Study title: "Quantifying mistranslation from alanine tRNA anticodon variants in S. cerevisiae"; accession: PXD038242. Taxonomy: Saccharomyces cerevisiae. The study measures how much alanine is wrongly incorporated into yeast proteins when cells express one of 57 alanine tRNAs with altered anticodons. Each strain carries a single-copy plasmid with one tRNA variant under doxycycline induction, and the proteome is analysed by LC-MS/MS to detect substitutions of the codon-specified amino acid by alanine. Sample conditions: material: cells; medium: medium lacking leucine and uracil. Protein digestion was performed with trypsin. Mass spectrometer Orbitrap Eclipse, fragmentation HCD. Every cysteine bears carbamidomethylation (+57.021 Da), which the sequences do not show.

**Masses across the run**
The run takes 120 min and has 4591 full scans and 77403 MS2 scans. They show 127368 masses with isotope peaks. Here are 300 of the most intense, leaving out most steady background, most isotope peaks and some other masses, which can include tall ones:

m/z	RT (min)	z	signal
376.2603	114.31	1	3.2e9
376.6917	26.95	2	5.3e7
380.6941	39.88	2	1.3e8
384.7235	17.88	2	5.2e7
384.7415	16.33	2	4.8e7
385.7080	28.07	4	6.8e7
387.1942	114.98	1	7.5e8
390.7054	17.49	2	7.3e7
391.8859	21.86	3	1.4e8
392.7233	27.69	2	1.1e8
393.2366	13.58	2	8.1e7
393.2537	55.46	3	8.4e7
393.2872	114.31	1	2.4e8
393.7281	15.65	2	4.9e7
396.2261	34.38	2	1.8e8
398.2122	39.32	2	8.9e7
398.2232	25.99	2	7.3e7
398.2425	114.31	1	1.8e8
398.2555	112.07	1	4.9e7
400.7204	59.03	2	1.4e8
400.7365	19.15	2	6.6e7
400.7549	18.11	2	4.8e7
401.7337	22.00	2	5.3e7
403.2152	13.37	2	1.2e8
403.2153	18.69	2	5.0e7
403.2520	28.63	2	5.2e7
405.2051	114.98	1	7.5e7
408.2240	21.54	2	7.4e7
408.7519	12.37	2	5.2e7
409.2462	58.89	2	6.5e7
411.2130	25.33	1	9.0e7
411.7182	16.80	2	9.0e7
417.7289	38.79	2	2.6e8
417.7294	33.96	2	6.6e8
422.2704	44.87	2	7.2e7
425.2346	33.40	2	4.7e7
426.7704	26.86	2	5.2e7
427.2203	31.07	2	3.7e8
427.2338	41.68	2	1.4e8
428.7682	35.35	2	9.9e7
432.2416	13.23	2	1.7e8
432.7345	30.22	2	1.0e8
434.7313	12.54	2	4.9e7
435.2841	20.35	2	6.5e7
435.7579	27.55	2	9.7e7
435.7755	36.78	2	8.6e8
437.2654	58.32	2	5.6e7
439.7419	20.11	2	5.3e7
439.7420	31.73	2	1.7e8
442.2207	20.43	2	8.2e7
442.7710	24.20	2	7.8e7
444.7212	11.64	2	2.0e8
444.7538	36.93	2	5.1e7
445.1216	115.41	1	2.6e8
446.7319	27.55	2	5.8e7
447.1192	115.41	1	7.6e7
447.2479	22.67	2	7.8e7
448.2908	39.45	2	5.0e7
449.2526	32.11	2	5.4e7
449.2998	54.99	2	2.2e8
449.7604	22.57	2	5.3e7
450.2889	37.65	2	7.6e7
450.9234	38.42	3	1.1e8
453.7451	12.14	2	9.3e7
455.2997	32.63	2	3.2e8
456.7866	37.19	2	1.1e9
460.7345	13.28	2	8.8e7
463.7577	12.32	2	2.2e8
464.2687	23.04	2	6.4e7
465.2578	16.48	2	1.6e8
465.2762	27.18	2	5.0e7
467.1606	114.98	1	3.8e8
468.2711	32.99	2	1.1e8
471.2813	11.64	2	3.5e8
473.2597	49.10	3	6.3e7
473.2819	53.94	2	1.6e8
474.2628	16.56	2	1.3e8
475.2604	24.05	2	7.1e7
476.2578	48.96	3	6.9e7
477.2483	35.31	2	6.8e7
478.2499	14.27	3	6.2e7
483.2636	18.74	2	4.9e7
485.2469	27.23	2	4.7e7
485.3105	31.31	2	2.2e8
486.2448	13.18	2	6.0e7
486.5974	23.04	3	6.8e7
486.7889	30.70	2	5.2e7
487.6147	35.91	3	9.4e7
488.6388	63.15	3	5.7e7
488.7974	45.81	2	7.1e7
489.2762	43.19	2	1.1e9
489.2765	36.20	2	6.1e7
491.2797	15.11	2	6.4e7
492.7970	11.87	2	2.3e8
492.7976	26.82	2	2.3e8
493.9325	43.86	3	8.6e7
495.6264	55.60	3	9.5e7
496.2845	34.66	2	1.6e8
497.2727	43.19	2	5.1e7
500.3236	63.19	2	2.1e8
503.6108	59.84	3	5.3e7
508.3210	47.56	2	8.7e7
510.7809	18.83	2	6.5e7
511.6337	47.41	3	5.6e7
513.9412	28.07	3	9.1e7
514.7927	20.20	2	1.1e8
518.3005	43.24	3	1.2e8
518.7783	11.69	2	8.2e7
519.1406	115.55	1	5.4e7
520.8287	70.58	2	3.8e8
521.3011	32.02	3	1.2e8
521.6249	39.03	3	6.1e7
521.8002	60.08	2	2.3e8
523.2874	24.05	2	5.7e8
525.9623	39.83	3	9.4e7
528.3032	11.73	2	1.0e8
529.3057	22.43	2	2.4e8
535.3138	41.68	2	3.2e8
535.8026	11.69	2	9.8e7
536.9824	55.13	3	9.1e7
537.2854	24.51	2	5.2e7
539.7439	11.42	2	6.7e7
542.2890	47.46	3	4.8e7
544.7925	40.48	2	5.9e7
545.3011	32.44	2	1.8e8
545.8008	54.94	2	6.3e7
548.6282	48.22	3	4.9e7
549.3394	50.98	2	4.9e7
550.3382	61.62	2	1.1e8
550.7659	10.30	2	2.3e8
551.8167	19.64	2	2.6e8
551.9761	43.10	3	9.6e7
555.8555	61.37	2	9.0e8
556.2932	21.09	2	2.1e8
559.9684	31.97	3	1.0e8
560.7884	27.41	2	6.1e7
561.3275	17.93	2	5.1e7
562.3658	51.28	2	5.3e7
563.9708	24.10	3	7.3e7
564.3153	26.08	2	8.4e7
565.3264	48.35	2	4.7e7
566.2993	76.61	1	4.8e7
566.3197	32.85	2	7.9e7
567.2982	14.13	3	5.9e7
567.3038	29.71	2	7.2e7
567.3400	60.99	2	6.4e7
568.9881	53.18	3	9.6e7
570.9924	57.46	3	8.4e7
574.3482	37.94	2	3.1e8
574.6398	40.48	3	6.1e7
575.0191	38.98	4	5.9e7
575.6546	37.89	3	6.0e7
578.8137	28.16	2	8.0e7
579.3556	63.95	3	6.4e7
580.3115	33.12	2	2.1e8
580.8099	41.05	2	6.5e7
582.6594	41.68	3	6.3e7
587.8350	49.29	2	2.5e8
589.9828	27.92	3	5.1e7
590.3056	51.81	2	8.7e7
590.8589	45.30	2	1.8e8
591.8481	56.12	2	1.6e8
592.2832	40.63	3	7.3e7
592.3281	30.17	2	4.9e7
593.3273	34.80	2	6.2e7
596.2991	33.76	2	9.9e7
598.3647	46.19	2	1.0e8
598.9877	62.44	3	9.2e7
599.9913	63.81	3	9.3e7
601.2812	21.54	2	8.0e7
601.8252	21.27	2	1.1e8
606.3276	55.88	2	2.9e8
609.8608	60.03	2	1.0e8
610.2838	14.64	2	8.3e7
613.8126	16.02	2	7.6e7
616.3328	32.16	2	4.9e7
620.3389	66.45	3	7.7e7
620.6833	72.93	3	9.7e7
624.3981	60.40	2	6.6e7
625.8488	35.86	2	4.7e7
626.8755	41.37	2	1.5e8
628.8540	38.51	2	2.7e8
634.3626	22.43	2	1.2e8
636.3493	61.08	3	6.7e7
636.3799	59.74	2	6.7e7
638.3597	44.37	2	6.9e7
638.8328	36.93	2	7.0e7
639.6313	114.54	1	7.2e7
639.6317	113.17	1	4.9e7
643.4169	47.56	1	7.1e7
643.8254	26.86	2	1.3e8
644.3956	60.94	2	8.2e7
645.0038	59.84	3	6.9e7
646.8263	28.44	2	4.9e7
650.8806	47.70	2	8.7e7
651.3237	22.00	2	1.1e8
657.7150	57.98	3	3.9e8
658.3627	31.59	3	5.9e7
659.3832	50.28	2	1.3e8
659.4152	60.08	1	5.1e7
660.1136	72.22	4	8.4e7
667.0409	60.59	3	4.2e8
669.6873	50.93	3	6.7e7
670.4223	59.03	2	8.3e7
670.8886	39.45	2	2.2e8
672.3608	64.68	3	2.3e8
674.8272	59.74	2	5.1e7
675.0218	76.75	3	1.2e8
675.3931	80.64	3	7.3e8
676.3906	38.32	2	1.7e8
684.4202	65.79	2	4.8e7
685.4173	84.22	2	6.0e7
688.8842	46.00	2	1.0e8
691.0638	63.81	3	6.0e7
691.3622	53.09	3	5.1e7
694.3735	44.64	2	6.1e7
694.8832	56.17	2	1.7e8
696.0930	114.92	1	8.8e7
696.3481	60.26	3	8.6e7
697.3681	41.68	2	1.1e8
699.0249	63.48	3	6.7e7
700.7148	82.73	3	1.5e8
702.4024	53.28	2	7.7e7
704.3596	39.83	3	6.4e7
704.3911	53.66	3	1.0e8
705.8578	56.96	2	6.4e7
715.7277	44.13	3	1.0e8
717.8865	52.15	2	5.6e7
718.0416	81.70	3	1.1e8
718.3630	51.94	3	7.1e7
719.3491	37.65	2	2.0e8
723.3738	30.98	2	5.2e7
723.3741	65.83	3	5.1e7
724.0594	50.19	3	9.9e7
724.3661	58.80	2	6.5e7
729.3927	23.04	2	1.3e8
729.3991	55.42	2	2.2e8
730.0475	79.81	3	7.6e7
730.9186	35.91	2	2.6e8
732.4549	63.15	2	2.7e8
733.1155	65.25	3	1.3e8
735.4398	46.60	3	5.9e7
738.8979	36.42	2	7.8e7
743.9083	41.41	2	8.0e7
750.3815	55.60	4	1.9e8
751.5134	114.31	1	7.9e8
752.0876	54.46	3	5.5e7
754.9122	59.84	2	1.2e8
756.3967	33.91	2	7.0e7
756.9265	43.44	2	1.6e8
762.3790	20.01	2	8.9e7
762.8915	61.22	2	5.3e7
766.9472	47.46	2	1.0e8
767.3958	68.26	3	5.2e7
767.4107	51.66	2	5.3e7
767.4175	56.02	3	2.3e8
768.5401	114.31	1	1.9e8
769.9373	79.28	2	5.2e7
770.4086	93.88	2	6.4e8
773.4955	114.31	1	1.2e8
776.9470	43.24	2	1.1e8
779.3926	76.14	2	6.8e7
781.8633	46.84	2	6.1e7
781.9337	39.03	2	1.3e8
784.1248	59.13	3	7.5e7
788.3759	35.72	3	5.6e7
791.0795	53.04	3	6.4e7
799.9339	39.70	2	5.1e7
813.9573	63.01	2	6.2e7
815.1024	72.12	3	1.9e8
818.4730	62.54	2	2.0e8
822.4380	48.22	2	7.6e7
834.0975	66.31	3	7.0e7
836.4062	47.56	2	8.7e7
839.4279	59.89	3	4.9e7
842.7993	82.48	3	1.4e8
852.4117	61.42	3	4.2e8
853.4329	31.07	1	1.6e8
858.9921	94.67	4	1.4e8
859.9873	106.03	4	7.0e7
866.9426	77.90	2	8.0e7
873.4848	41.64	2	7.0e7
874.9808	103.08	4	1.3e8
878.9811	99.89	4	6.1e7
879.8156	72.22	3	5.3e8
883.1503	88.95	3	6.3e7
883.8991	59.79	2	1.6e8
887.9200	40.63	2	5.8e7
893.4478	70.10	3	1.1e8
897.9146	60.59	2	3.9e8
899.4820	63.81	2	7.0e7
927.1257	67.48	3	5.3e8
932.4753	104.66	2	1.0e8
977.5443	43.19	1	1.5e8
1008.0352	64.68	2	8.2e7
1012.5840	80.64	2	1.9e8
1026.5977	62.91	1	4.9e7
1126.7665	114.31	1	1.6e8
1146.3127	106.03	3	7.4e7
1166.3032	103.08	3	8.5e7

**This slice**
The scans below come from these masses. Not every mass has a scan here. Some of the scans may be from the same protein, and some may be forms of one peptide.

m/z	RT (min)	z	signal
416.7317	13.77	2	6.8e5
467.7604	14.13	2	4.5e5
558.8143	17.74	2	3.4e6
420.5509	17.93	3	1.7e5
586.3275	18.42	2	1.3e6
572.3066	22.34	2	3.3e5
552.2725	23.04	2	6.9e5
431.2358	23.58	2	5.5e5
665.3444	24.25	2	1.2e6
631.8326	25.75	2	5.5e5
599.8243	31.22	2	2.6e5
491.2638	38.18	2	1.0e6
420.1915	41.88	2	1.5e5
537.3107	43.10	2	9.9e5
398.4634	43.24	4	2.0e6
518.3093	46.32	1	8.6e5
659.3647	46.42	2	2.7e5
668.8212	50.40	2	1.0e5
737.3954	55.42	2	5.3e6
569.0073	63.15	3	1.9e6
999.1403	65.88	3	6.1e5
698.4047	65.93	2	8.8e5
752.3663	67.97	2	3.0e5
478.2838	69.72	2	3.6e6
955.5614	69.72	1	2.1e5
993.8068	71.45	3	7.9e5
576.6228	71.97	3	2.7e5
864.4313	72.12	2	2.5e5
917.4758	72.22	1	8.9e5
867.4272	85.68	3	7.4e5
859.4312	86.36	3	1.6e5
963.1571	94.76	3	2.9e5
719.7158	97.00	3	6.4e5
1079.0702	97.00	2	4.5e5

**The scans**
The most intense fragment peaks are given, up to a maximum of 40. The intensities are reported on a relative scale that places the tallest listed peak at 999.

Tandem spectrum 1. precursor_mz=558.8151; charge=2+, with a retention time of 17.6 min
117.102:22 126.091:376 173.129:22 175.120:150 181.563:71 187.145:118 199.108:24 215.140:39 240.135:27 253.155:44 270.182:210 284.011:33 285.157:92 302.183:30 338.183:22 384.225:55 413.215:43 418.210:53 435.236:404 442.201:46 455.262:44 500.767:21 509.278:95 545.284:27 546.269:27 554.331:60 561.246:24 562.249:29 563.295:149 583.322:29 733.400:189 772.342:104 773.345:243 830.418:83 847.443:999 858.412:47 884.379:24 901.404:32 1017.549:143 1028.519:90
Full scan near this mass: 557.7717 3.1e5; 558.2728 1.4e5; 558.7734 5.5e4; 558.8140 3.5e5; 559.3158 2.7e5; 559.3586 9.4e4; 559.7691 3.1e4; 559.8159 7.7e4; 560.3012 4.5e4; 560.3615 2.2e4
What each peak is:
m/z 847.44: y6+
m/z 435.24: y3+
m/z 126.09: immonium K(ac)-NH3
m/z 270.18: b2+
m/z 733.40: y5+
m/z 175.12: y1+
m/z 563.30: y4+
m/z 1017.55: y7+
m/z 509.28: y7++
m/z 285.16: int. K(ac)N
m/z 830.42: y6-NH3+
m/z 554.33: b4+
m/z 384.23: b3+
m/z 418.21: y3-NH3+
m/z 455.26: int. K(ac)NK(ac)
m/z 253.16: b2-NH3+
m/z 413.22: int. NK(ac)Q
m/z 583.32: int. K(ac)NK(ac)Q
m/z 546.27: y4-NH3+
m/z 545.28: y4-H2O+
m/z 338.18: y2+
m/z 500.77: y7-NH3++
Match: VK(ac)NK(ac)QPYR
Estimated probability: 0.90

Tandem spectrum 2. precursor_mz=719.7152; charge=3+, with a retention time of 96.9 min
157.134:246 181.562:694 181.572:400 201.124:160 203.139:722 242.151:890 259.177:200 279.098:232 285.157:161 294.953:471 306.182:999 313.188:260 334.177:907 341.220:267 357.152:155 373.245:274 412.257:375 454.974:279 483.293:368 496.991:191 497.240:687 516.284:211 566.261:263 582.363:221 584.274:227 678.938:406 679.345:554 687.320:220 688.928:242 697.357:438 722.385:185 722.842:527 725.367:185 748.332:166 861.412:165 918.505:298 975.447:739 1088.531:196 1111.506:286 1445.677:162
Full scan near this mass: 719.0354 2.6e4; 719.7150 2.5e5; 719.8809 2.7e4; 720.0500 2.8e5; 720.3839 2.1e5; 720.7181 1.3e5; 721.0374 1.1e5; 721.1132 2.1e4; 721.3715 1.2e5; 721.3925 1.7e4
What each peak is:
m/z 306.18: a2+
m/z 334.18: b2+
m/z 242.15: int. AK(ac)
m/z 975.45: b7+
m/z 203.14: y2+
m/z 497.24: b3+
m/z 679.35: b5-H2O+
m/z 722.84: b12++
m/z 697.36: b5+
m/z 412.26: int. GLAK(ac)
m/z 373.25: y3+
m/z 341.22: int. AVGL
m/z 566.26: b4-H2O+
m/z 313.19: int. AK(ac)A
m/z 279.10: int. YD
m/z 584.27: b4+
m/z 687.32: b11++
m/z 1088.53: b8+
m/z 722.39: y14-NH3++
m/z 285.16: int. LGN
m/z 201.12: int. SI
m/z 357.15: int. GNNA
Match: K(ac)YYSIYDLGNNAVGLAK(ac)AI
Estimated probability: 0.90

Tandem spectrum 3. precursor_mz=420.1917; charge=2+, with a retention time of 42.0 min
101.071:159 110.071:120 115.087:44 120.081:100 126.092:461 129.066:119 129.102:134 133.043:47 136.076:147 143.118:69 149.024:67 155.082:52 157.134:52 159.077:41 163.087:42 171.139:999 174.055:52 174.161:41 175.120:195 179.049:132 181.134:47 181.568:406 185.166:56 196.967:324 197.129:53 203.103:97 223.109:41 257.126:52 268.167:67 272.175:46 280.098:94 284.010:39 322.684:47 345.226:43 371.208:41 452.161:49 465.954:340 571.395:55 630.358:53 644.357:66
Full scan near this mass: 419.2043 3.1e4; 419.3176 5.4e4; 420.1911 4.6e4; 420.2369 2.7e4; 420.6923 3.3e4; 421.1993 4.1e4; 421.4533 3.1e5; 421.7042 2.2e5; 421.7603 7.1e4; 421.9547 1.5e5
What each peak is: nothing assigned
Match: unassigned

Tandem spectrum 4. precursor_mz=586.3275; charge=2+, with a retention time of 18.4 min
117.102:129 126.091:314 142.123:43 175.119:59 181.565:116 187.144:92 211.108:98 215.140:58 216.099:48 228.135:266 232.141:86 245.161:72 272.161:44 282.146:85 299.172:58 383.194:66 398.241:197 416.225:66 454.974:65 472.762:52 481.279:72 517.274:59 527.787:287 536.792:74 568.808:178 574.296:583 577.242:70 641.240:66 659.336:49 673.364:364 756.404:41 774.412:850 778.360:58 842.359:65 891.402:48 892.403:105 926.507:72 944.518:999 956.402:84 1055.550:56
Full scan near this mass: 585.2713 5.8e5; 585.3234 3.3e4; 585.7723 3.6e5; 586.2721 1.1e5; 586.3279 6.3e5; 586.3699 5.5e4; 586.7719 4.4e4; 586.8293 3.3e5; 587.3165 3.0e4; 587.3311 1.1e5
What each peak is:
m/z 944.52: y9+
m/z 774.41: y8+
m/z 574.30: y6+
m/z 673.36: y7+
m/z 126.09: immonium K(ac)-NH3
m/z 527.79: y10-H2O++
m/z 228.14: b2+
m/z 398.24: b3+
m/z 211.11: b2-NH3+
m/z 536.79: y10++
m/z 481.28: b4-H2O+
m/z 926.51: y9-H2O+
m/z 416.23: y4+
m/z 517.27: y5+
m/z 175.12: y1+
m/z 299.17: int. QK(ac)
m/z 1055.55: y10-NH3+
m/z 472.76: y9++
m/z 272.16: int. K(ac)T
m/z 756.40: y8-H2O+
Match: VQK(ac)TVGTSGPR
Estimated probability: 0.99

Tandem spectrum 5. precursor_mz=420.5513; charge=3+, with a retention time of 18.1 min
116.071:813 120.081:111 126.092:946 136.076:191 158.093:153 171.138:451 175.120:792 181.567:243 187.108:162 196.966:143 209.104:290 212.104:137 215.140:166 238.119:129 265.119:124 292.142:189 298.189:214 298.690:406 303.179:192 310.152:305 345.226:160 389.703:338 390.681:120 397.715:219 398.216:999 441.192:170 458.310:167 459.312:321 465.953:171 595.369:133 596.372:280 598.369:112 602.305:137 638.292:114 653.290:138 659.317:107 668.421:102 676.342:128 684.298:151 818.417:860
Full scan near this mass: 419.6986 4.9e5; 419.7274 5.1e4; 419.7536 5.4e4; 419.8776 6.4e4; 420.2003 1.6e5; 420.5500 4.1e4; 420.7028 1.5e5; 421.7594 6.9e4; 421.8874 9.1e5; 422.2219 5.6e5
What each peak is:
m/z 175.12: y1+
m/z 158.09: a2+
Match: QGIDVETEGRR
Estimated probability: 0.25
Not ruled out: anything else (prob. 0.75)

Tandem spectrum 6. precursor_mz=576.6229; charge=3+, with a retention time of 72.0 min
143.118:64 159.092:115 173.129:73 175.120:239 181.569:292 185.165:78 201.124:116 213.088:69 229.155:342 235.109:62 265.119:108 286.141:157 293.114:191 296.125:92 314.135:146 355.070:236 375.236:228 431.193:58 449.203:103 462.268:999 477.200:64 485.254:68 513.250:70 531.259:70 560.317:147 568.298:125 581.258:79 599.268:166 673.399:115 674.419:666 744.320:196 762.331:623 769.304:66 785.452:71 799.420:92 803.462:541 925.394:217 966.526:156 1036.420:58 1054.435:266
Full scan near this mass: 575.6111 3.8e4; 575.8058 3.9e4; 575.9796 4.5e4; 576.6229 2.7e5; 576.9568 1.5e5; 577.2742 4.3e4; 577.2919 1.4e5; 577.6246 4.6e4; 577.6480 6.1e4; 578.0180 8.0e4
What each peak is:
m/z 462.27: y4+
m/z 674.42: y6+
m/z 762.33: b6+
m/z 803.46: y7+
m/z 1054.44: b8+
m/z 175.12: y1+
m/z 375.24: y3+
m/z 925.39: b7+
m/z 744.32: b6-H2O+
m/z 293.11: int. YE
m/z 599.27: b5+
m/z 286.14: b2+
m/z 966.53: y8+
m/z 314.14: int. PDT
m/z 201.12: int. IS
m/z 265.12: int. TY
m/z 296.13: int. PDT-H2O
m/z 581.26: b5-H2O+
m/z 173.13: int. IS-CO
m/z 785.45: y7-H2O+
m/z 213.09: int. DP
m/z 769.30: int. PDTYYE
m/z 477.20: int. PDTY
m/z 143.12: a1+
m/z 1036.42: b8-H2O+
Match: (ac)-KDPDTYYEVISSIR
Estimated probability: 0.65
Not ruled out: K(ac)DPDTYYEVISSIR (prob. 0.35)

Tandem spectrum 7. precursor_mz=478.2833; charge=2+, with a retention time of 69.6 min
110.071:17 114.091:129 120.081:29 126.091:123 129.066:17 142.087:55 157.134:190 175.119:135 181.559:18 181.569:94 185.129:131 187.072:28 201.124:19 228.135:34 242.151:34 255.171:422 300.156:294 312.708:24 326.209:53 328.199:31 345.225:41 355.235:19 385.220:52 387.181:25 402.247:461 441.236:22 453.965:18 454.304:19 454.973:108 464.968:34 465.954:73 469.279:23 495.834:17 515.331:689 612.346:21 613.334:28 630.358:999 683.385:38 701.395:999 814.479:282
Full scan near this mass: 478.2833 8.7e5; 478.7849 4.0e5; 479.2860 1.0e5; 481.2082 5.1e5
What each peak is:
m/z 701.40: y6+
m/z 630.36: y5+
m/z 515.33: y4+
m/z 402.25: y3+
m/z 255.17: b2+
m/z 300.16: int. LAD
m/z 814.48: y7+
m/z 157.13: int. LA-CO
m/z 175.12: y1+
m/z 185.13: int. LA
m/z 114.09: a1+
m/z 126.09: immonium K(ac)-NH3
m/z 142.09: b1+
m/z 326.21: b3+
m/z 385.22: y3-NH3+
m/z 345.23: y2+
m/z 683.39: y6-H2O+
m/z 228.14: int. GK(ac)
m/z 328.20: y2-NH3+
m/z 187.07: int. AD
m/z 613.33: y5-NH3+
m/z 469.28: parent-H2O++
m/z 441.24: b4+
m/z 612.35: y5-H2O+
Match: (ac)-VLADLGK(ac)R
Estimated probability: 0.99

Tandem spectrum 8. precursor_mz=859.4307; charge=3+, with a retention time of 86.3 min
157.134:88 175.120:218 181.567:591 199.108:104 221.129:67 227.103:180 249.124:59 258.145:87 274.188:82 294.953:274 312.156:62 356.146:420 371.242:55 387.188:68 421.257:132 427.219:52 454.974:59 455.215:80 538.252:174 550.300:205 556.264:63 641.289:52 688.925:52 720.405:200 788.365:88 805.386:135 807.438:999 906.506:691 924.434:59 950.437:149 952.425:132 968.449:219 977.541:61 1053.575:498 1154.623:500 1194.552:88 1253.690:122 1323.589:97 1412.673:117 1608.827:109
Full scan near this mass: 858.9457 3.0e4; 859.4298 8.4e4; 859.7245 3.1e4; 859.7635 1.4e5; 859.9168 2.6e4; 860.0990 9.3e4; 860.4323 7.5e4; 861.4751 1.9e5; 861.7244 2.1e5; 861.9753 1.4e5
What each peak is:
m/z 807.44: y6+
m/z 906.51: y7+
m/z 1154.62: y9+
m/z 1053.58: y8+
m/z 356.15: int. PEE
m/z 968.45: b9+
m/z 175.12: y1+
m/z 550.30: y4+
m/z 720.41: y5+
m/z 227.10: int. PE
m/z 950.44: b9-H2O+
m/z 805.39: b8+
m/z 421.26: y3+
m/z 1253.69: y10+
m/z 1608.83: y13+
m/z 199.11: int. PE-CO
m/z 1323.59: b12+
m/z 157.13: a2+
m/z 1194.55: b11+
m/z 788.37: b8-NH3+
m/z 258.15: int. SK(ac)
m/z 274.19: y2+
m/z 455.22: int. PEEV
m/z 387.19: int. SK(ac)E
m/z 221.13: int. TF-CO
m/z 556.26: int. PEEVT
m/z 249.12: int. TF
m/z 641.29: b7-NH3+
Match: ALSGNSQFYPEEVTFVSK(ac)EFVR
Estimated probability: 0.99

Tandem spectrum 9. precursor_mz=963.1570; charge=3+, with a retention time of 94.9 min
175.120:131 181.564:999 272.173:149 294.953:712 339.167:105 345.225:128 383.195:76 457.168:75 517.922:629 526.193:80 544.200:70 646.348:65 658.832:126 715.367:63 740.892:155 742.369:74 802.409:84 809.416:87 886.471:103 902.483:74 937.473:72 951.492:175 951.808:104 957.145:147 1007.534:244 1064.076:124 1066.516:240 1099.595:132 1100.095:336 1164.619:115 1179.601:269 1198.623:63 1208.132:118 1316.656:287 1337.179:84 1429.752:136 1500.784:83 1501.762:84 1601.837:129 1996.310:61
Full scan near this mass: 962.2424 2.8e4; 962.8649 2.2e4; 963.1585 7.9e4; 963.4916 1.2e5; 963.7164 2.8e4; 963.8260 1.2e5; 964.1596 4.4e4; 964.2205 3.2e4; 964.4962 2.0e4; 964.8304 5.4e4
What each peak is:
m/z 1100.10: y19++ 13C
m/z 1316.66: y11+
m/z 1179.60: y10+
m/z 1007.53: y17++
m/z 1066.52: y9+
m/z 957.15: parent-H2O+++
m/z 1429.75: y12+
m/z 1099.60: y19++
m/z 175.12: y1+
m/z 1601.84: y14+
m/z 345.23: y3+
m/z 658.83: y11++
m/z 1064.08: y18++
m/z 886.47: y15++
m/z 809.42: y7+
m/z 1500.78: y13+
m/z 457.17: b5-NH3+
m/z 937.47: y8+
m/z 544.20: b6-NH3+
m/z 646.35: y6+
m/z 715.37: y12++
m/z 1198.62: y21-H2O++
Match: QSGSNSEAILEK(ac)TALHLEQYATEGLR
Estimated probability: 0.99

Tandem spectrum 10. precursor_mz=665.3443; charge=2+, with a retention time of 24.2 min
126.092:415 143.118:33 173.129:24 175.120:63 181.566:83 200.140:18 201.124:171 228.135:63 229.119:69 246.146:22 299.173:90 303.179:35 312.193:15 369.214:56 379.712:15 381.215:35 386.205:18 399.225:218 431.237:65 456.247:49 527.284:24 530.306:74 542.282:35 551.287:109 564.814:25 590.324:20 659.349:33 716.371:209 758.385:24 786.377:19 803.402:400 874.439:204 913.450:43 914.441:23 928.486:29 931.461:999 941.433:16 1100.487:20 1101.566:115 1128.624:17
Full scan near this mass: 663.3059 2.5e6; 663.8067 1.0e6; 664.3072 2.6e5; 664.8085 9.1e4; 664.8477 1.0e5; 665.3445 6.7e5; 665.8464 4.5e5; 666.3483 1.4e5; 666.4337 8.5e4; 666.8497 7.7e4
What each peak is:
m/z 931.46: y9+
m/z 126.09: immonium K(ac)-NH3
m/z 803.40: y7+
m/z 399.23: b3+
m/z 716.37: y6+
m/z 874.44: y8+
m/z 201.12: a2+
m/z 1101.57: y10+
m/z 551.29: y10++
m/z 299.17: int. K(ac)GA
m/z 530.31: y4+
m/z 229.12: b2+
m/z 431.24: y3+
m/z 175.12: y1+
m/z 228.14: int. K(ac)G
m/z 456.25: b4+
m/z 913.45: y9-H2O+
m/z 542.28: y10-H2O++
m/z 303.18: y2+
m/z 381.22: b3-H2O+
m/z 659.35: y5+
m/z 143.12: immonium K(ac)
m/z 527.28: b5+
m/z 914.44: y9-NH3+
m/z 786.38: y7-NH3+
m/z 386.21: int. K(ac)GAS
m/z 200.14: int. K(ac)G-CO
Match: DLK(ac)GASGEVQQR
Estimated probability: 0.99

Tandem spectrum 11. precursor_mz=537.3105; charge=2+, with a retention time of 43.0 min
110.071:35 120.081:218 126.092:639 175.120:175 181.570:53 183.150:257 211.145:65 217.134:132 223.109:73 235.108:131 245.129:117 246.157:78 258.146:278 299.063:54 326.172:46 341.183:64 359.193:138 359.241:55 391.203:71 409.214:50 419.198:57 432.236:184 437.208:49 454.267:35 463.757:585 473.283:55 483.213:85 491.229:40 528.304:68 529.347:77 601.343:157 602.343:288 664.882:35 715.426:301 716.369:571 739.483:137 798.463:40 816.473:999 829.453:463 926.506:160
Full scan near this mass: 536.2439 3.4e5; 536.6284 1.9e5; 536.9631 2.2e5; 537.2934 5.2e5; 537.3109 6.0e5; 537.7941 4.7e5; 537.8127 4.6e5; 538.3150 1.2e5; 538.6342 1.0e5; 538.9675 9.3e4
What each peak is:
m/z 816.47: y6+
m/z 126.09: immonium K(ac)-NH3
m/z 715.43: y5+
m/z 602.34: y4+
m/z 258.15: b2+
m/z 432.24: y3+
m/z 175.12: y1+
m/z 359.19: b3+
m/z 246.16: y2+
m/z 528.30: parent-H2O++
m/z 341.18: b3-H2O+
m/z 798.46: y6-H2O+
m/z 454.27: b4-H2O+
Match: SK(ac)TLK(ac)WAR
Estimated probability: 0.90

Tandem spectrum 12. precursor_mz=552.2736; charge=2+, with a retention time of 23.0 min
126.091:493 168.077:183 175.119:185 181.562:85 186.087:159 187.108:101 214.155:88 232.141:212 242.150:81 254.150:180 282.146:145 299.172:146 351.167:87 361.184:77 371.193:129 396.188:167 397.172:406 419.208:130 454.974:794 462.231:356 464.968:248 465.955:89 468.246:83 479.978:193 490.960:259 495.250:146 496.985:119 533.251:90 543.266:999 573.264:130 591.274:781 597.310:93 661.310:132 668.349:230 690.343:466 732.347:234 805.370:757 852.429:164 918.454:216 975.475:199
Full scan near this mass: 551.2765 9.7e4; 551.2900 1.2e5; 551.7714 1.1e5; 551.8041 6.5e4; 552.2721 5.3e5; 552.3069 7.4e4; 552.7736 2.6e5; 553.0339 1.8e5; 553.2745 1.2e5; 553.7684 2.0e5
What each peak is:
m/z 543.27: parent-H2O++
m/z 591.27: y5+
m/z 805.37: y7+
m/z 690.34: y6+
m/z 397.17: b4-NH3+
m/z 462.23: y4+
m/z 918.45: y8+
m/z 232.14: y2+
m/z 975.48: y9+
m/z 175.12: y1+
m/z 168.08: b2-H2O+
m/z 396.19: b4-H2O+
m/z 186.09: b2+
m/z 299.17: b3+
m/z 282.15: b3-NH3+
m/z 573.26: y5-H2O+
m/z 361.18: y3+
Match: QGIDVETEGR
Estimated probability: 0.99

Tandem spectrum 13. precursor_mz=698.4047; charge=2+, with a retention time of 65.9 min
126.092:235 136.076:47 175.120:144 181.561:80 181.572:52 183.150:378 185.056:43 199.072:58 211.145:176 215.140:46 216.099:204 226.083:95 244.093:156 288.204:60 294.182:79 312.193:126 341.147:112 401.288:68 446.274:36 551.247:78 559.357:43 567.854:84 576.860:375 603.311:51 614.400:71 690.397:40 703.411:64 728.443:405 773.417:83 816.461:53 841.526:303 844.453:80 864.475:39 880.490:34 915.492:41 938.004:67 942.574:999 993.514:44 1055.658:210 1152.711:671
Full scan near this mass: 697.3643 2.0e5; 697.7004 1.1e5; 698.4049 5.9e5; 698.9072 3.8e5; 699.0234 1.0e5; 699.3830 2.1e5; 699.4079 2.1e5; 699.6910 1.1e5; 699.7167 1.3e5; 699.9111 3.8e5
What each peak is:
m/z 942.57: y8+
m/z 1152.71: y10+
m/z 728.44: y6+
m/z 183.15: int. PI-CO
m/z 576.86: y10++
m/z 841.53: y7+
m/z 1055.66: y9+
m/z 216.10: a2+
m/z 211.15: int. PI
m/z 244.09: b2+
m/z 175.12: y1+
m/z 312.19: int. PIT
m/z 341.15: b3+
m/z 226.08: b2-H2O+
m/z 567.85: y10-H2O++
m/z 294.18: int. PIT-H2O
m/z 614.40: y5+
m/z 401.29: y3+
m/z 288.20: y2+
m/z 215.14: int. IT
Match: NEPITINNVLLR
Estimated probability: 0.99

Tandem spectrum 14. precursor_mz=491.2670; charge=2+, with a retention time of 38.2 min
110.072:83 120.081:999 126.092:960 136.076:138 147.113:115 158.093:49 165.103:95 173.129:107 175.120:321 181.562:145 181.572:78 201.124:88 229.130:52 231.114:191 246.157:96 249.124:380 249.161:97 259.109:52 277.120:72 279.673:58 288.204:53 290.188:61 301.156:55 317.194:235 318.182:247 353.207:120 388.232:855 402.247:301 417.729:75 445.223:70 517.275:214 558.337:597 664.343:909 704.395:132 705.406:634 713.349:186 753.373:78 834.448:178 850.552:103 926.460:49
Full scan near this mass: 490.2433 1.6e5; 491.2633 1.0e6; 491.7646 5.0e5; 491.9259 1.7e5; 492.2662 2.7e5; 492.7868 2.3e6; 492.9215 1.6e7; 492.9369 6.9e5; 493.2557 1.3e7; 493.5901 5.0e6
What each peak is:
m/z 120.08: immonium F
m/z 126.09: immonium K(ac)-NH3
m/z 388.23: y4+
m/z 705.41: y6+
m/z 558.34: y5+
m/z 249.12: a2+
m/z 175.12: y1+
m/z 318.18: int. FK(ac)
m/z 317.19: y3+
m/z 353.21: y6++
m/z 246.16: y2+
m/z 277.12: b2+
m/z 290.19: int. FK(ac)-CO
m/z 279.67: y5++
m/z 229.13: y2-NH3+
m/z 259.11: b2-H2O+
m/z 158.09: y1-NH3+
Match: EFFK(ac)AAAR
Estimated probability: 0.85
Not ruled out: anything else (prob. 0.15)

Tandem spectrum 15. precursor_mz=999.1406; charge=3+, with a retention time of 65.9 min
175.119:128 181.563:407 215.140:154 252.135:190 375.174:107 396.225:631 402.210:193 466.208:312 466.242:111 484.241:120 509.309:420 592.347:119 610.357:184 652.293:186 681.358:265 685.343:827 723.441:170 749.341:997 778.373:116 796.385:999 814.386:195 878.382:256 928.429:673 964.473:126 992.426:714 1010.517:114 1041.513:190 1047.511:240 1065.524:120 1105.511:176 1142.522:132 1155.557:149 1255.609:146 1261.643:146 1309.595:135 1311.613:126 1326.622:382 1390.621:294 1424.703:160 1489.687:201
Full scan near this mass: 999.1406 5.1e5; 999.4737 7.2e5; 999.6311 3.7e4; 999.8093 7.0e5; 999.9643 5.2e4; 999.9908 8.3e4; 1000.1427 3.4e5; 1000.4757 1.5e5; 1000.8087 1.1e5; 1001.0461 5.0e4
What each peak is:
m/z 749.34: y6+
m/z 685.34: y6-CH4SO+
m/z 992.43: y8+
m/z 928.43: y8-CH4SO+
m/z 396.23: int. PGAK(ac)
m/z 509.31: int. PGAK(ac)I
m/z 1326.62: y12-CH4SO+
m/z 466.21: y4+
m/z 1390.62: y12+
m/z 878.38: y7+
m/z 1489.69: y13-CH4SO+
m/z 814.39: y7-CH4SO+
m/z 402.21: y4-CH4SO+
m/z 1041.51: y9-CH4SO+
m/z 652.29: y5+
m/z 610.36: b6+
m/z 1105.51: y9+
m/z 723.44: b7+
m/z 1424.70: b14-H2O+
m/z 215.14: b2+
m/z 1155.56: y10-CH4SO+
m/z 1261.64: b13-H2O+
m/z 175.12: y1+
m/z 592.35: b6-H2O+
m/z 1010.52: b10+
m/z 375.17: y6++
Match: LTPGAK(ac)IGDDPATYYGNNINEPWGSM(ox)R
Estimated probability: 0.90

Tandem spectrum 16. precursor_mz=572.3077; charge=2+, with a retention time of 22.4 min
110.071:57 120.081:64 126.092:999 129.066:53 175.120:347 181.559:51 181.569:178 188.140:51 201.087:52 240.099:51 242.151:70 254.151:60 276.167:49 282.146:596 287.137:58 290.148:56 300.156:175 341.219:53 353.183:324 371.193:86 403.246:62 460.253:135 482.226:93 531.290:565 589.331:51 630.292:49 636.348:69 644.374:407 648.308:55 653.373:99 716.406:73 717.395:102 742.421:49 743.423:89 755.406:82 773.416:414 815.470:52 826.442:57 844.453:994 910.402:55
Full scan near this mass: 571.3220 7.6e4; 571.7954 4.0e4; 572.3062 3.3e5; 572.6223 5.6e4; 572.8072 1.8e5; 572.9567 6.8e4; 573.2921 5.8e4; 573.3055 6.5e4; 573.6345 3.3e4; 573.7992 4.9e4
What each peak is:
m/z 126.09: immonium K(ac)-NH3
m/z 844.45: y7+
m/z 282.15: b2-H2O+
m/z 531.29: y4+
m/z 773.42: y6+
m/z 644.37: y5+
m/z 175.12: y1+
m/z 353.18: b3-H2O+
m/z 300.16: b2+
m/z 460.25: y3+
m/z 482.23: b4-H2O+
m/z 371.19: b3+
m/z 755.41: y6-H2O+
m/z 242.15: int. K(ac)A
m/z 826.44: y7-H2O+
m/z 290.15: y2+
m/z 201.09: int. AE
Match: EK(ac)AEIAK(ac)DR
Estimated probability: 0.90

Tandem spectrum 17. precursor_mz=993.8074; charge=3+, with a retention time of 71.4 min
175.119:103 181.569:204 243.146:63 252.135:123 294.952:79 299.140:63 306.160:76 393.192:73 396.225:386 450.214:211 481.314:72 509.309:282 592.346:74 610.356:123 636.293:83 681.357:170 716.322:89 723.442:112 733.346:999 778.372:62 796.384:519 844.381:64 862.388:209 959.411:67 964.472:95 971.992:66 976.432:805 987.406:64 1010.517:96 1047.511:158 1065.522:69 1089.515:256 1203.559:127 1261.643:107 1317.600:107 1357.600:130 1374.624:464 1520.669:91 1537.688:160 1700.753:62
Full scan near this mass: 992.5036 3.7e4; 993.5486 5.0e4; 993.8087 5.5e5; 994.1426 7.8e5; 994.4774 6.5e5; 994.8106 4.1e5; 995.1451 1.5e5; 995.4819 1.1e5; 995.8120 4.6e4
Against scan 15, the neutral mass is about 16.00 Da lighter. Recurring here: scan 15's b6+, b7+, b10+ and y1+. Moved by the same mass: that scan's y4+ to 450.21, y5+ to 636.29, y6+ to 733.35, y7+ to 862.39, y8+ to 976.43.
What each peak is:
m/z 733.35: y6+
m/z 976.43: y8+
m/z 1374.62: y12+
m/z 396.23: int. PGAK(ac)
m/z 509.31: int. PGAK(ac)I
m/z 1089.52: y9+
m/z 450.21: y4+
m/z 862.39: y7+
m/z 1537.69: y13+
m/z 1357.60: y12-NH3+
m/z 1203.56: y10+
m/z 610.36: b6+
m/z 723.44: b7+
m/z 1317.60: y11+
m/z 1261.64: b13-H2O+
m/z 175.12: y1+
m/z 1010.52: b10+
m/z 1520.67: y13-NH3+
m/z 716.32: y6-NH3+
m/z 636.29: y5+
m/z 306.16: y2+
m/z 592.35: b6-H2O+
m/z 393.19: y3+
m/z 959.41: y8-NH3+
m/z 844.38: y7-H2O+
m/z 1700.75: y14+
Match: LTPGAK(ac)IGDDPATYYGNNINEPWGSMR
Estimated probability: 0.98

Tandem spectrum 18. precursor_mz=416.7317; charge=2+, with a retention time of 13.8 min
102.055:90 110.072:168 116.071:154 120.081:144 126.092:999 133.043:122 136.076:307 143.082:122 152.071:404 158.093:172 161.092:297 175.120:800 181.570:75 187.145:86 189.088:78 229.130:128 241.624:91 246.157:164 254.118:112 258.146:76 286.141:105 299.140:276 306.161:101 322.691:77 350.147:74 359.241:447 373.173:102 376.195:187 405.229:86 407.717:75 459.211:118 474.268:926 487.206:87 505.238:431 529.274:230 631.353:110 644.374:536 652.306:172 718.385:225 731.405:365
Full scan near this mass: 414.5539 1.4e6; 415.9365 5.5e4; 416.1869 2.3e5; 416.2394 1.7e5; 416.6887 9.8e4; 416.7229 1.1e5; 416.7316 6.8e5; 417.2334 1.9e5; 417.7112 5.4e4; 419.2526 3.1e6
What each peak is:
m/z 126.09: immonium K(ac)-NH3
m/z 474.27: y4+
m/z 175.12: y1+
m/z 644.37: y5+
m/z 359.24: y3+
m/z 731.41: y6+
m/z 161.09: a2+
m/z 158.09: y1-NH3+
m/z 246.16: y2+
m/z 229.13: y2-NH3+
m/z 286.14: int. K(ac)D
m/z 373.17: int. SK(ac)D
m/z 189.09: b2+
m/z 322.69: y5++
m/z 258.15: int. SK(ac)
Match: TSK(ac)DIAR
Estimated probability: 0.99

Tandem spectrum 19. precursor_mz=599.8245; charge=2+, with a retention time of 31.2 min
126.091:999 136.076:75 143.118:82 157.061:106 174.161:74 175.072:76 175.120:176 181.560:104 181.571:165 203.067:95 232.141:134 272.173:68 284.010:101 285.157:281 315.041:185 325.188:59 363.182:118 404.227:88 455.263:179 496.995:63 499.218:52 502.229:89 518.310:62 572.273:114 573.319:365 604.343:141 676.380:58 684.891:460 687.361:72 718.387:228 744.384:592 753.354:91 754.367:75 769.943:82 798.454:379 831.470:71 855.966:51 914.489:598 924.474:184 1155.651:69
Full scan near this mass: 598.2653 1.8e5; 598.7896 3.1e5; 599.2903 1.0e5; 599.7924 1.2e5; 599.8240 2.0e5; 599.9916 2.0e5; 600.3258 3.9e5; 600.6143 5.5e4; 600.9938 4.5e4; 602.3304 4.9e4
What each peak is:
m/z 126.09: immonium K(ac)-NH3
m/z 914.49: y8+
m/z 744.38: y7+
m/z 573.32: y5+
m/z 285.16: b2+
m/z 455.26: b3+
m/z 175.12: y1+
m/z 232.14: y2+
m/z 363.18: y3+
m/z 143.12: immonium K(ac)
m/z 687.36: y6+
m/z 325.19: int. NPI
Match: NK(ac)K(ac)GNPIMGR
Estimated probability: 0.85
Not ruled out: anything else (prob. 0.15)

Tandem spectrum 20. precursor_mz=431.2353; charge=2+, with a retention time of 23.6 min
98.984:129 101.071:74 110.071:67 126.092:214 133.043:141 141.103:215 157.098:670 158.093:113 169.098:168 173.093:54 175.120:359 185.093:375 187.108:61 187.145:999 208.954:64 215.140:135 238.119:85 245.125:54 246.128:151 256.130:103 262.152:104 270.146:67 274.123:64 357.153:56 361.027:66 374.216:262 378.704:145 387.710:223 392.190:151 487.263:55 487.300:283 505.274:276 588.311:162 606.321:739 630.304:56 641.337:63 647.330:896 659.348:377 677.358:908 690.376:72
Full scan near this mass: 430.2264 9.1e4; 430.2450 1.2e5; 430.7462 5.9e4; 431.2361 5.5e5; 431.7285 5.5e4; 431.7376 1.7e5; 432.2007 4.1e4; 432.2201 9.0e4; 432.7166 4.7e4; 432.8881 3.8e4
What each peak is:
m/z 187.15: a2+
m/z 647.33: y5+
m/z 175.12: y1+
m/z 487.30: y4+
m/z 374.22: y3+
m/z 133.04: immonium C(cam)
m/z 215.14: b2+
m/z 158.09: y1-NH3+
m/z 101.07: immonium Q
m/z 630.30: y5-NH3+
Match: TLCLAQR
Estimated probability: 0.45
Not ruled out: TLCIAQR (prob. 0.45)

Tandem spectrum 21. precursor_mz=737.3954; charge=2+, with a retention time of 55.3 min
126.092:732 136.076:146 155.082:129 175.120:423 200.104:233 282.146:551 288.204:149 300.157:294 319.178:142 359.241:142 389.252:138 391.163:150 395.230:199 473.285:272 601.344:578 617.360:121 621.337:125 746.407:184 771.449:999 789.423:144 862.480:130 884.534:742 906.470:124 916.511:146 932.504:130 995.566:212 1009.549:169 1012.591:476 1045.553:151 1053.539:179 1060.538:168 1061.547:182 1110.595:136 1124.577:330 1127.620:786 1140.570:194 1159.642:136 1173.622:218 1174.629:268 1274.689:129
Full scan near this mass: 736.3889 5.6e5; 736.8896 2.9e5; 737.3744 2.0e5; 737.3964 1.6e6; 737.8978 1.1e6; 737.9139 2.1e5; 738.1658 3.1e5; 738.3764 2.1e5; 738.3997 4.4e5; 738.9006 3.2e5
What each peak is:
m/z 771.45: y6+
m/z 1127.62: y9+
m/z 884.53: y7+
m/z 126.09: immonium K(ac)-NH3
m/z 601.34: y5+
m/z 1012.59: y8+
m/z 175.12: y1+
m/z 473.29: y4+
m/z 200.10: b3+
m/z 995.57: y8-NH3+
m/z 391.16: int. FDQ
m/z 288.20: y2+
m/z 359.24: y3+
m/z 1110.60: y9-NH3+
m/z 1274.69: y10+
Match: AGAFDQLK(ac)QNAIR
Estimated probability: 0.99

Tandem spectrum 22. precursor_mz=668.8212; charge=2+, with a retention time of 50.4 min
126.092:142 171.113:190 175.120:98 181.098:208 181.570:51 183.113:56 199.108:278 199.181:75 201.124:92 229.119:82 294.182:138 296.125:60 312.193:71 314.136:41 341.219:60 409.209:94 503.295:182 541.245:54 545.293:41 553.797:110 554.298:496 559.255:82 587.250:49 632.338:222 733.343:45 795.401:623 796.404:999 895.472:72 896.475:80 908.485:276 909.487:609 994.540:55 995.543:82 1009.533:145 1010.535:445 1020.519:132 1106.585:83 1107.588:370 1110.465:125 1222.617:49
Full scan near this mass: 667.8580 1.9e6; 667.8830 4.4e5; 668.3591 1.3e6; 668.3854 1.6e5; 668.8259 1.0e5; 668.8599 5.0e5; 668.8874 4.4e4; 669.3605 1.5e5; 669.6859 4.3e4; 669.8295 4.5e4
What each peak is:
m/z 1110.47: y9+
m/z 175.12: y1+
m/z 199.18: a2+
m/z 733.34: y6+
Match: LLDDFNCGLNR
Estimated probability: 0.90
Probably co-isolated: LDPTIYESIQR, charge 2, m/z 667.85; its peaks: b2+ 229.12, y4+ 503.30, y5+ 632.34, y6+ 795.40, y7+ 908.49, y8+ 1009.53, y9+ 1106.59

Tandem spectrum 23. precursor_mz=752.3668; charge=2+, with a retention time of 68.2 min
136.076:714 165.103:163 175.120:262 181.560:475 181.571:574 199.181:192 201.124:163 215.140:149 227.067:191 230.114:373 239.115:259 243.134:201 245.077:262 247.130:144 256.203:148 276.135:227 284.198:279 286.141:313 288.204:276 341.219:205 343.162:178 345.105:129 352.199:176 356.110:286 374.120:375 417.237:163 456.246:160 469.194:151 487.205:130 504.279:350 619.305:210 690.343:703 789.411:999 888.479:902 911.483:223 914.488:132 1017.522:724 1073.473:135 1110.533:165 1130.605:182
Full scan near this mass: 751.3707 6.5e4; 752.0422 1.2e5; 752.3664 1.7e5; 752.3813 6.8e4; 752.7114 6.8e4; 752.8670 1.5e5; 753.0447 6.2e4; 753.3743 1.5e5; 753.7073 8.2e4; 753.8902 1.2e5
What each peak is:
m/z 789.41: y7+
m/z 888.48: y8+
m/z 1017.52: y9+
m/z 690.34: y6+
m/z 374.12: b3+
m/z 504.28: y4+
m/z 286.14: int. VAD
m/z 356.11: b3-H2O+
m/z 175.12: y1+
m/z 245.08: b2+
m/z 619.31: y5+
m/z 243.13: int. EL
m/z 227.07: b2-H2O+
m/z 1130.61: y10+
m/z 201.12: int. SI
m/z 469.19: b4-H2O+
m/z 215.14: int. EL-CO
m/z 487.21: b4+
Match: EDELEVVADSIER
Estimated probability: 0.99

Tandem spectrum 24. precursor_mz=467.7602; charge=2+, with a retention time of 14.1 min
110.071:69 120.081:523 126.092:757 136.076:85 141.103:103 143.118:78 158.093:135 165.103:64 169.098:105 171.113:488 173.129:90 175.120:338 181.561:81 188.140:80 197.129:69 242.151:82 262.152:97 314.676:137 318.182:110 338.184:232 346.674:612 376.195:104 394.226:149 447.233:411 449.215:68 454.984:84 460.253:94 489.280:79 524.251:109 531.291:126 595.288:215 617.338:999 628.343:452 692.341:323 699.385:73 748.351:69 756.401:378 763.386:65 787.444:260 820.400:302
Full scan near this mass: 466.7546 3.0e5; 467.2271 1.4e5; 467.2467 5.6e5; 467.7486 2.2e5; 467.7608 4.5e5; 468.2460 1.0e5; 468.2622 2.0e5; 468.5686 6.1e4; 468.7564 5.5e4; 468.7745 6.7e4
What each peak is:
m/z 617.34: y5+
m/z 126.09: immonium K(ac)-NH3
m/z 120.08: immonium F
m/z 447.23: y4+
m/z 175.12: y1+
m/z 787.44: y6+
m/z 394.23: y6++
m/z 158.09: y1-NH3+
m/z 318.18: b2+
m/z 376.20: y3+
m/z 262.15: y2+
m/z 143.12: immonium K(ac)
Match: FK(ac)K(ac)ANSR
Estimated probability: 0.90

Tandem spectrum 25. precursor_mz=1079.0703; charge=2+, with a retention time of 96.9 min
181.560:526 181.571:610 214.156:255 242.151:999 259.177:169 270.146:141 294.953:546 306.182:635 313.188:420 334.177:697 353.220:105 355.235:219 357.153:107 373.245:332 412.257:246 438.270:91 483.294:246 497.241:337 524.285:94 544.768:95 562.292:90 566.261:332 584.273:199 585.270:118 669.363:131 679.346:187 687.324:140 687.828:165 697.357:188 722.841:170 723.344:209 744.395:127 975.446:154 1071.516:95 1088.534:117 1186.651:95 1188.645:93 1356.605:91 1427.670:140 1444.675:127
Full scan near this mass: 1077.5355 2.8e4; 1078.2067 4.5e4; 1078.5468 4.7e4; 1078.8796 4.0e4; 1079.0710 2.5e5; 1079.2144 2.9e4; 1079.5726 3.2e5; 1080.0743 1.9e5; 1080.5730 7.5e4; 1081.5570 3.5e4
Same neutral mass as scan 2, at another charge and at about the same time. Recurring here: scan 2's b3+, b4+, b5+, b7+, b8+, b11++, b12++ and y3+.
What each peak is:
m/z 242.15: int. AK(ac)
m/z 334.18: b2+
m/z 306.18: a2+
m/z 313.19: int. AK(ac)A
m/z 497.24: b3+
m/z 373.25: y3+
m/z 566.26: b4-H2O+
m/z 214.16: int. AK(ac)-CO
m/z 412.26: int. GLAK(ac)
m/z 355.24: y3-H2O+
m/z 723.34: b12++ 13C
m/z 584.27: b4+
m/z 697.36: b5+
m/z 679.35: b5-H2O+
m/z 722.84: b12++
m/z 687.83: b11++ 13C
m/z 975.45: b7+
m/z 687.32: b11++
m/z 669.36: a5+
m/z 1444.68: b12+
m/z 1088.53: b8+
m/z 357.15: int. GNNA
m/z 1071.52: b8-NH3+
m/z 1356.61: b11-NH3+
Match: K(ac)YYSIYDLGNNAVGLAK(ac)AI
Estimated probability: 0.90

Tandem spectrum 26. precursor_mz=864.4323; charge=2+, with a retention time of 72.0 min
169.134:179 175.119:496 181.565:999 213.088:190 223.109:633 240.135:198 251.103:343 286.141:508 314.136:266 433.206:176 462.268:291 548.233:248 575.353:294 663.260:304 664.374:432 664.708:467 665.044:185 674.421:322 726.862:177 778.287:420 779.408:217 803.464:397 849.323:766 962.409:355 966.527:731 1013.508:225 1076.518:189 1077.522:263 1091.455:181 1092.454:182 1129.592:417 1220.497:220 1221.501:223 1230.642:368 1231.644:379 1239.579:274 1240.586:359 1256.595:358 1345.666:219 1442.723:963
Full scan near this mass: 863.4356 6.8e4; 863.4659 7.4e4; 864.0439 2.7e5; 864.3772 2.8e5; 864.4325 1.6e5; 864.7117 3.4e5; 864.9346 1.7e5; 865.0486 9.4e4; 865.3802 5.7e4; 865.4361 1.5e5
What each peak is:
m/z 1442.72: y12+
m/z 966.53: y8+
m/z 286.14: b2+
m/z 175.12: y1+
m/z 1129.59: y9+
m/z 803.46: y7+
m/z 1231.64: y10+ 13C
m/z 1230.64: y10+
m/z 674.42: y6+
m/z 575.35: y5+
m/z 462.27: y4+
m/z 314.14: int. PDT
m/z 1345.67: y11+
Match: K(ac)DPDTYYEVISSIR
Estimated probability: 0.95

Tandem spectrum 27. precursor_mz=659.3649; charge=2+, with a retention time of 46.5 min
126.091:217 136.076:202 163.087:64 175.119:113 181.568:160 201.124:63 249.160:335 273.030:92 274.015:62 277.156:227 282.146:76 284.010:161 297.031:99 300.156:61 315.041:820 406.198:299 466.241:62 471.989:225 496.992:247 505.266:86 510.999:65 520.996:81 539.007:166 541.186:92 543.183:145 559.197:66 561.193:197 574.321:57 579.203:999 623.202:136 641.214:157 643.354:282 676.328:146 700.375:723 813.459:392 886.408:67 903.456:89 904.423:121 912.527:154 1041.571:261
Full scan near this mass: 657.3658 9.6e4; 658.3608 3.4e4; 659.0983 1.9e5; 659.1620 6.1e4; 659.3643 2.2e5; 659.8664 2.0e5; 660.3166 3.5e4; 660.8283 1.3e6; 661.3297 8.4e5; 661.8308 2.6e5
What each peak is:
m/z 700.38: y7+
m/z 813.46: y8+
m/z 249.16: a2+
m/z 406.20: b3+
m/z 643.35: y6+
m/z 1041.57: y10+
m/z 277.16: b2+
m/z 126.09: immonium K(ac)-NH3
m/z 136.08: immonium Y
m/z 912.53: y9+
m/z 175.12: y1+
m/z 505.27: b4+
Match: YIEVLGPGSK(ac)GR
Estimated probability: 0.99

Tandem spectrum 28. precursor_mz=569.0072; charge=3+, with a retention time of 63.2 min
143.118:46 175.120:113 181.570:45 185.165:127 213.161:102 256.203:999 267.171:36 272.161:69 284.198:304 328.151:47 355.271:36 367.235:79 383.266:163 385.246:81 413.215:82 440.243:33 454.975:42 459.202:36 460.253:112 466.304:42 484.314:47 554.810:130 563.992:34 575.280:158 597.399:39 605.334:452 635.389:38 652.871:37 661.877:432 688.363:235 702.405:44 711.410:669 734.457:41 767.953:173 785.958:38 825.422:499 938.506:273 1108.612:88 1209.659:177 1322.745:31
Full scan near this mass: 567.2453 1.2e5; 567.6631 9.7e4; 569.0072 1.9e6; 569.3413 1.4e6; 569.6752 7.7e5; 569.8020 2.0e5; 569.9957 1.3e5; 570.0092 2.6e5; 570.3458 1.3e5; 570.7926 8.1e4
What each peak is: nothing assigned
Match: unidentified

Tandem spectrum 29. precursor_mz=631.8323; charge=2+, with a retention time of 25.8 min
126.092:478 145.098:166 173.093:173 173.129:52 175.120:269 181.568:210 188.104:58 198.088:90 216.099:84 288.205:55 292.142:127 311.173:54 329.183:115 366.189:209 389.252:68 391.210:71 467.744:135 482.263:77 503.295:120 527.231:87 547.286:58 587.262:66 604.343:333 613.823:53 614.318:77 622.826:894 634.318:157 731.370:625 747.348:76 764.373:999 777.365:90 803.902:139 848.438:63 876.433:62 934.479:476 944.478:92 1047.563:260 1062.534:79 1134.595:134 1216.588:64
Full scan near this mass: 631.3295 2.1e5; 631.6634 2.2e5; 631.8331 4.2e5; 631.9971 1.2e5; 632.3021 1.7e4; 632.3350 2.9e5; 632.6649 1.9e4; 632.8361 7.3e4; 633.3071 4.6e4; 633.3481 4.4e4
What each peak is:
m/z 764.37: y6+
m/z 622.83: parent-H2O++
m/z 126.09: immonium K(ac)-NH3
m/z 934.48: y7+
m/z 604.34: y5+
m/z 175.12: y1+
m/z 1047.56: y8+
m/z 467.74: y7++
m/z 1134.60: y9+
m/z 503.30: y4+
m/z 329.18: b3+
m/z 198.09: b2-H2O+
m/z 216.10: b2+
m/z 482.26: b4-NH3+
m/z 747.35: y6-NH3+
m/z 389.25: y3+
m/z 188.10: a2+
m/z 288.21: y2+
m/z 311.17: b3-H2O+
Match: QSLK(ac)CTNTIR
Estimated probability: 0.99

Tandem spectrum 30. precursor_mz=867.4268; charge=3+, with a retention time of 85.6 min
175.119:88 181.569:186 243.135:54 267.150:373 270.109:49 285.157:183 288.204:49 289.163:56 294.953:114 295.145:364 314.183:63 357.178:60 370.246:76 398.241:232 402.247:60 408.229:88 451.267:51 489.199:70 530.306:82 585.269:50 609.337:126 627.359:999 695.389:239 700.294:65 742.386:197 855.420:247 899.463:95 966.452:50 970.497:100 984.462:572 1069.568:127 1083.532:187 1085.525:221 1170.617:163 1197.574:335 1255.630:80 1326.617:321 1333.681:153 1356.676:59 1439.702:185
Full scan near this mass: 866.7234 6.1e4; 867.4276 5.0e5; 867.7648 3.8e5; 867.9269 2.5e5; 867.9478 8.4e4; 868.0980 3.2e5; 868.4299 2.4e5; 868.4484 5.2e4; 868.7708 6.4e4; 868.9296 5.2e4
What each peak is:
m/z 627.36: y6+
m/z 398.24: b3+
m/z 1085.53: y10+
m/z 742.39: y7+
m/z 285.16: b2+
m/z 609.34: b5+
m/z 970.50: y9+
m/z 175.12: y1+
m/z 530.31: y5+
m/z 1255.63: y11+
m/z 370.25: a3+
m/z 489.20: int. PFED
m/z 700.29: int. PNPFED
m/z 314.18: y6++
m/z 402.25: y3+
m/z 1356.68: y12+
m/z 289.16: y2+
m/z 585.27: int. PNPFE
m/z 270.11: int. DPG
Match: K(ac)NIPNPFEDFTK(ac)DDIDPGAINR
Estimated probability: 0.90

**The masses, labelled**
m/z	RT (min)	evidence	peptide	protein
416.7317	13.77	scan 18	TSK(ac)DIAR	DNF1
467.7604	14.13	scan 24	FK(ac)K(ac)ANSR	DNF1
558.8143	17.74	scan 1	VK(ac)NK(ac)QPYR	SVF1
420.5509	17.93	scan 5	QGIDVETEGRR (only a guess)	DNF1, if the peptide is right
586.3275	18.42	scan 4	VQK(ac)TVGTSGPR	DNF1
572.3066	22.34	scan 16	EK(ac)AEIAK(ac)DR	DNF1
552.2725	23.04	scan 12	QGIDVETEGR	DNF1
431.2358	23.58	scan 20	TLCLAQR (I or L uncertain)	DNF1 (or a close relative)
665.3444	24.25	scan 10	DLK(ac)GASGEVQQR	DNF1
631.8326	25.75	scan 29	QSLK(ac)CTNTIR	DNF1
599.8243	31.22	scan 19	NK(ac)K(ac)GNPIMGR	DNF1
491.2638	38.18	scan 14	EFFK(ac)AAAR	DNF1
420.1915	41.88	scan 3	unlabelled	-
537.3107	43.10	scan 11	SK(ac)TLK(ac)WAR	DNF1
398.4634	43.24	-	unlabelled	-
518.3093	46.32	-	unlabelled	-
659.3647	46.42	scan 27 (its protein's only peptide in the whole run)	YIEVLGPGSK(ac)GR	BAS1 (rests on one peptide)
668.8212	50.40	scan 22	LLDDFNCGLNR	LAM5
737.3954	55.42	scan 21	AGAFDQLK(ac)QNAIR	SRP54
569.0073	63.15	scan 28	unlabelled	-
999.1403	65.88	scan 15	LTPGAK(ac)IGDDPATYYGNNINEPWGSM(ox)R	SVF1
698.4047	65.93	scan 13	NEPITINNVLLR	DNF1
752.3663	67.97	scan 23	EDELEVVADSIER	DNF1
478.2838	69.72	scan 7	(ac)-VLADLGK(ac)R	SRP54
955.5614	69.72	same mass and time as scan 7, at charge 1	(ac)-VLADLGK(ac)R	SRP54
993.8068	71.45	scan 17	LTPGAK(ac)IGDDPATYYGNNINEPWGSMR	SVF1
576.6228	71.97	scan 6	(ac)-KDPDTYYEVISSIR (site uncertain)	LAM5
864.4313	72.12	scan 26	K(ac)DPDTYYEVISSIR	LAM5
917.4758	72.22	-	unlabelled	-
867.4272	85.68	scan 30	K(ac)NIPNPFEDFTK(ac)DDIDPGAINR	DNF1
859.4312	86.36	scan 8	ALSGNSQFYPEEVTFVSK(ac)EFVR	DNF1
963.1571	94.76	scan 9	QSGSNSEAILEK(ac)TALHLEQYATEGLR	DNF1
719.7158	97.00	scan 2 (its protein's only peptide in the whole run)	K(ac)YYSIYDLGNNAVGLAK(ac)AI	PEP4 (rests on one peptide)
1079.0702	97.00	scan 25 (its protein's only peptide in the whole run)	K(ac)YYSIYDLGNNAVGLAK(ac)AI	PEP4 (rests on one peptide)

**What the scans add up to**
- Scans 1, 15 and 17: 2 peptides of Ceramide-binding protein SVF1 (SVF1, Q05515). These scans cover residues 32-39 and 156-182 of its 481 residues.
- Scans 4, 8, 9, 10, 11, 12, 13, 14, 16, 18, 19, 20, 23, 24, 29 and 30: 16 peptides of Phospholipid-transporting ATPase DNF1 (DNF1, P32660). These scans cover residues 124-163, 299-305, 336-346, 448-464, 497-508, 704-713, 715-723, 732-765, 884-916, 941-953 and 1364-1371 of its 1571 residues. 1 of the peptides could also come from a close relative. Scan 5 may belong here too.
- Scans 6, 22 and 26: 2 peptides of Membrane-anchored lipid-binding protein LAM5 (LAM5, P43560). These scans cover residues 213-223 and 496-509 of its 674 residues.
- Scans 7 and 21: 2 peptides of Signal recognition particle subunit SRP54 (SRP54, P20424). These scans cover residues 2-9 and 150-162 of its 541 residues.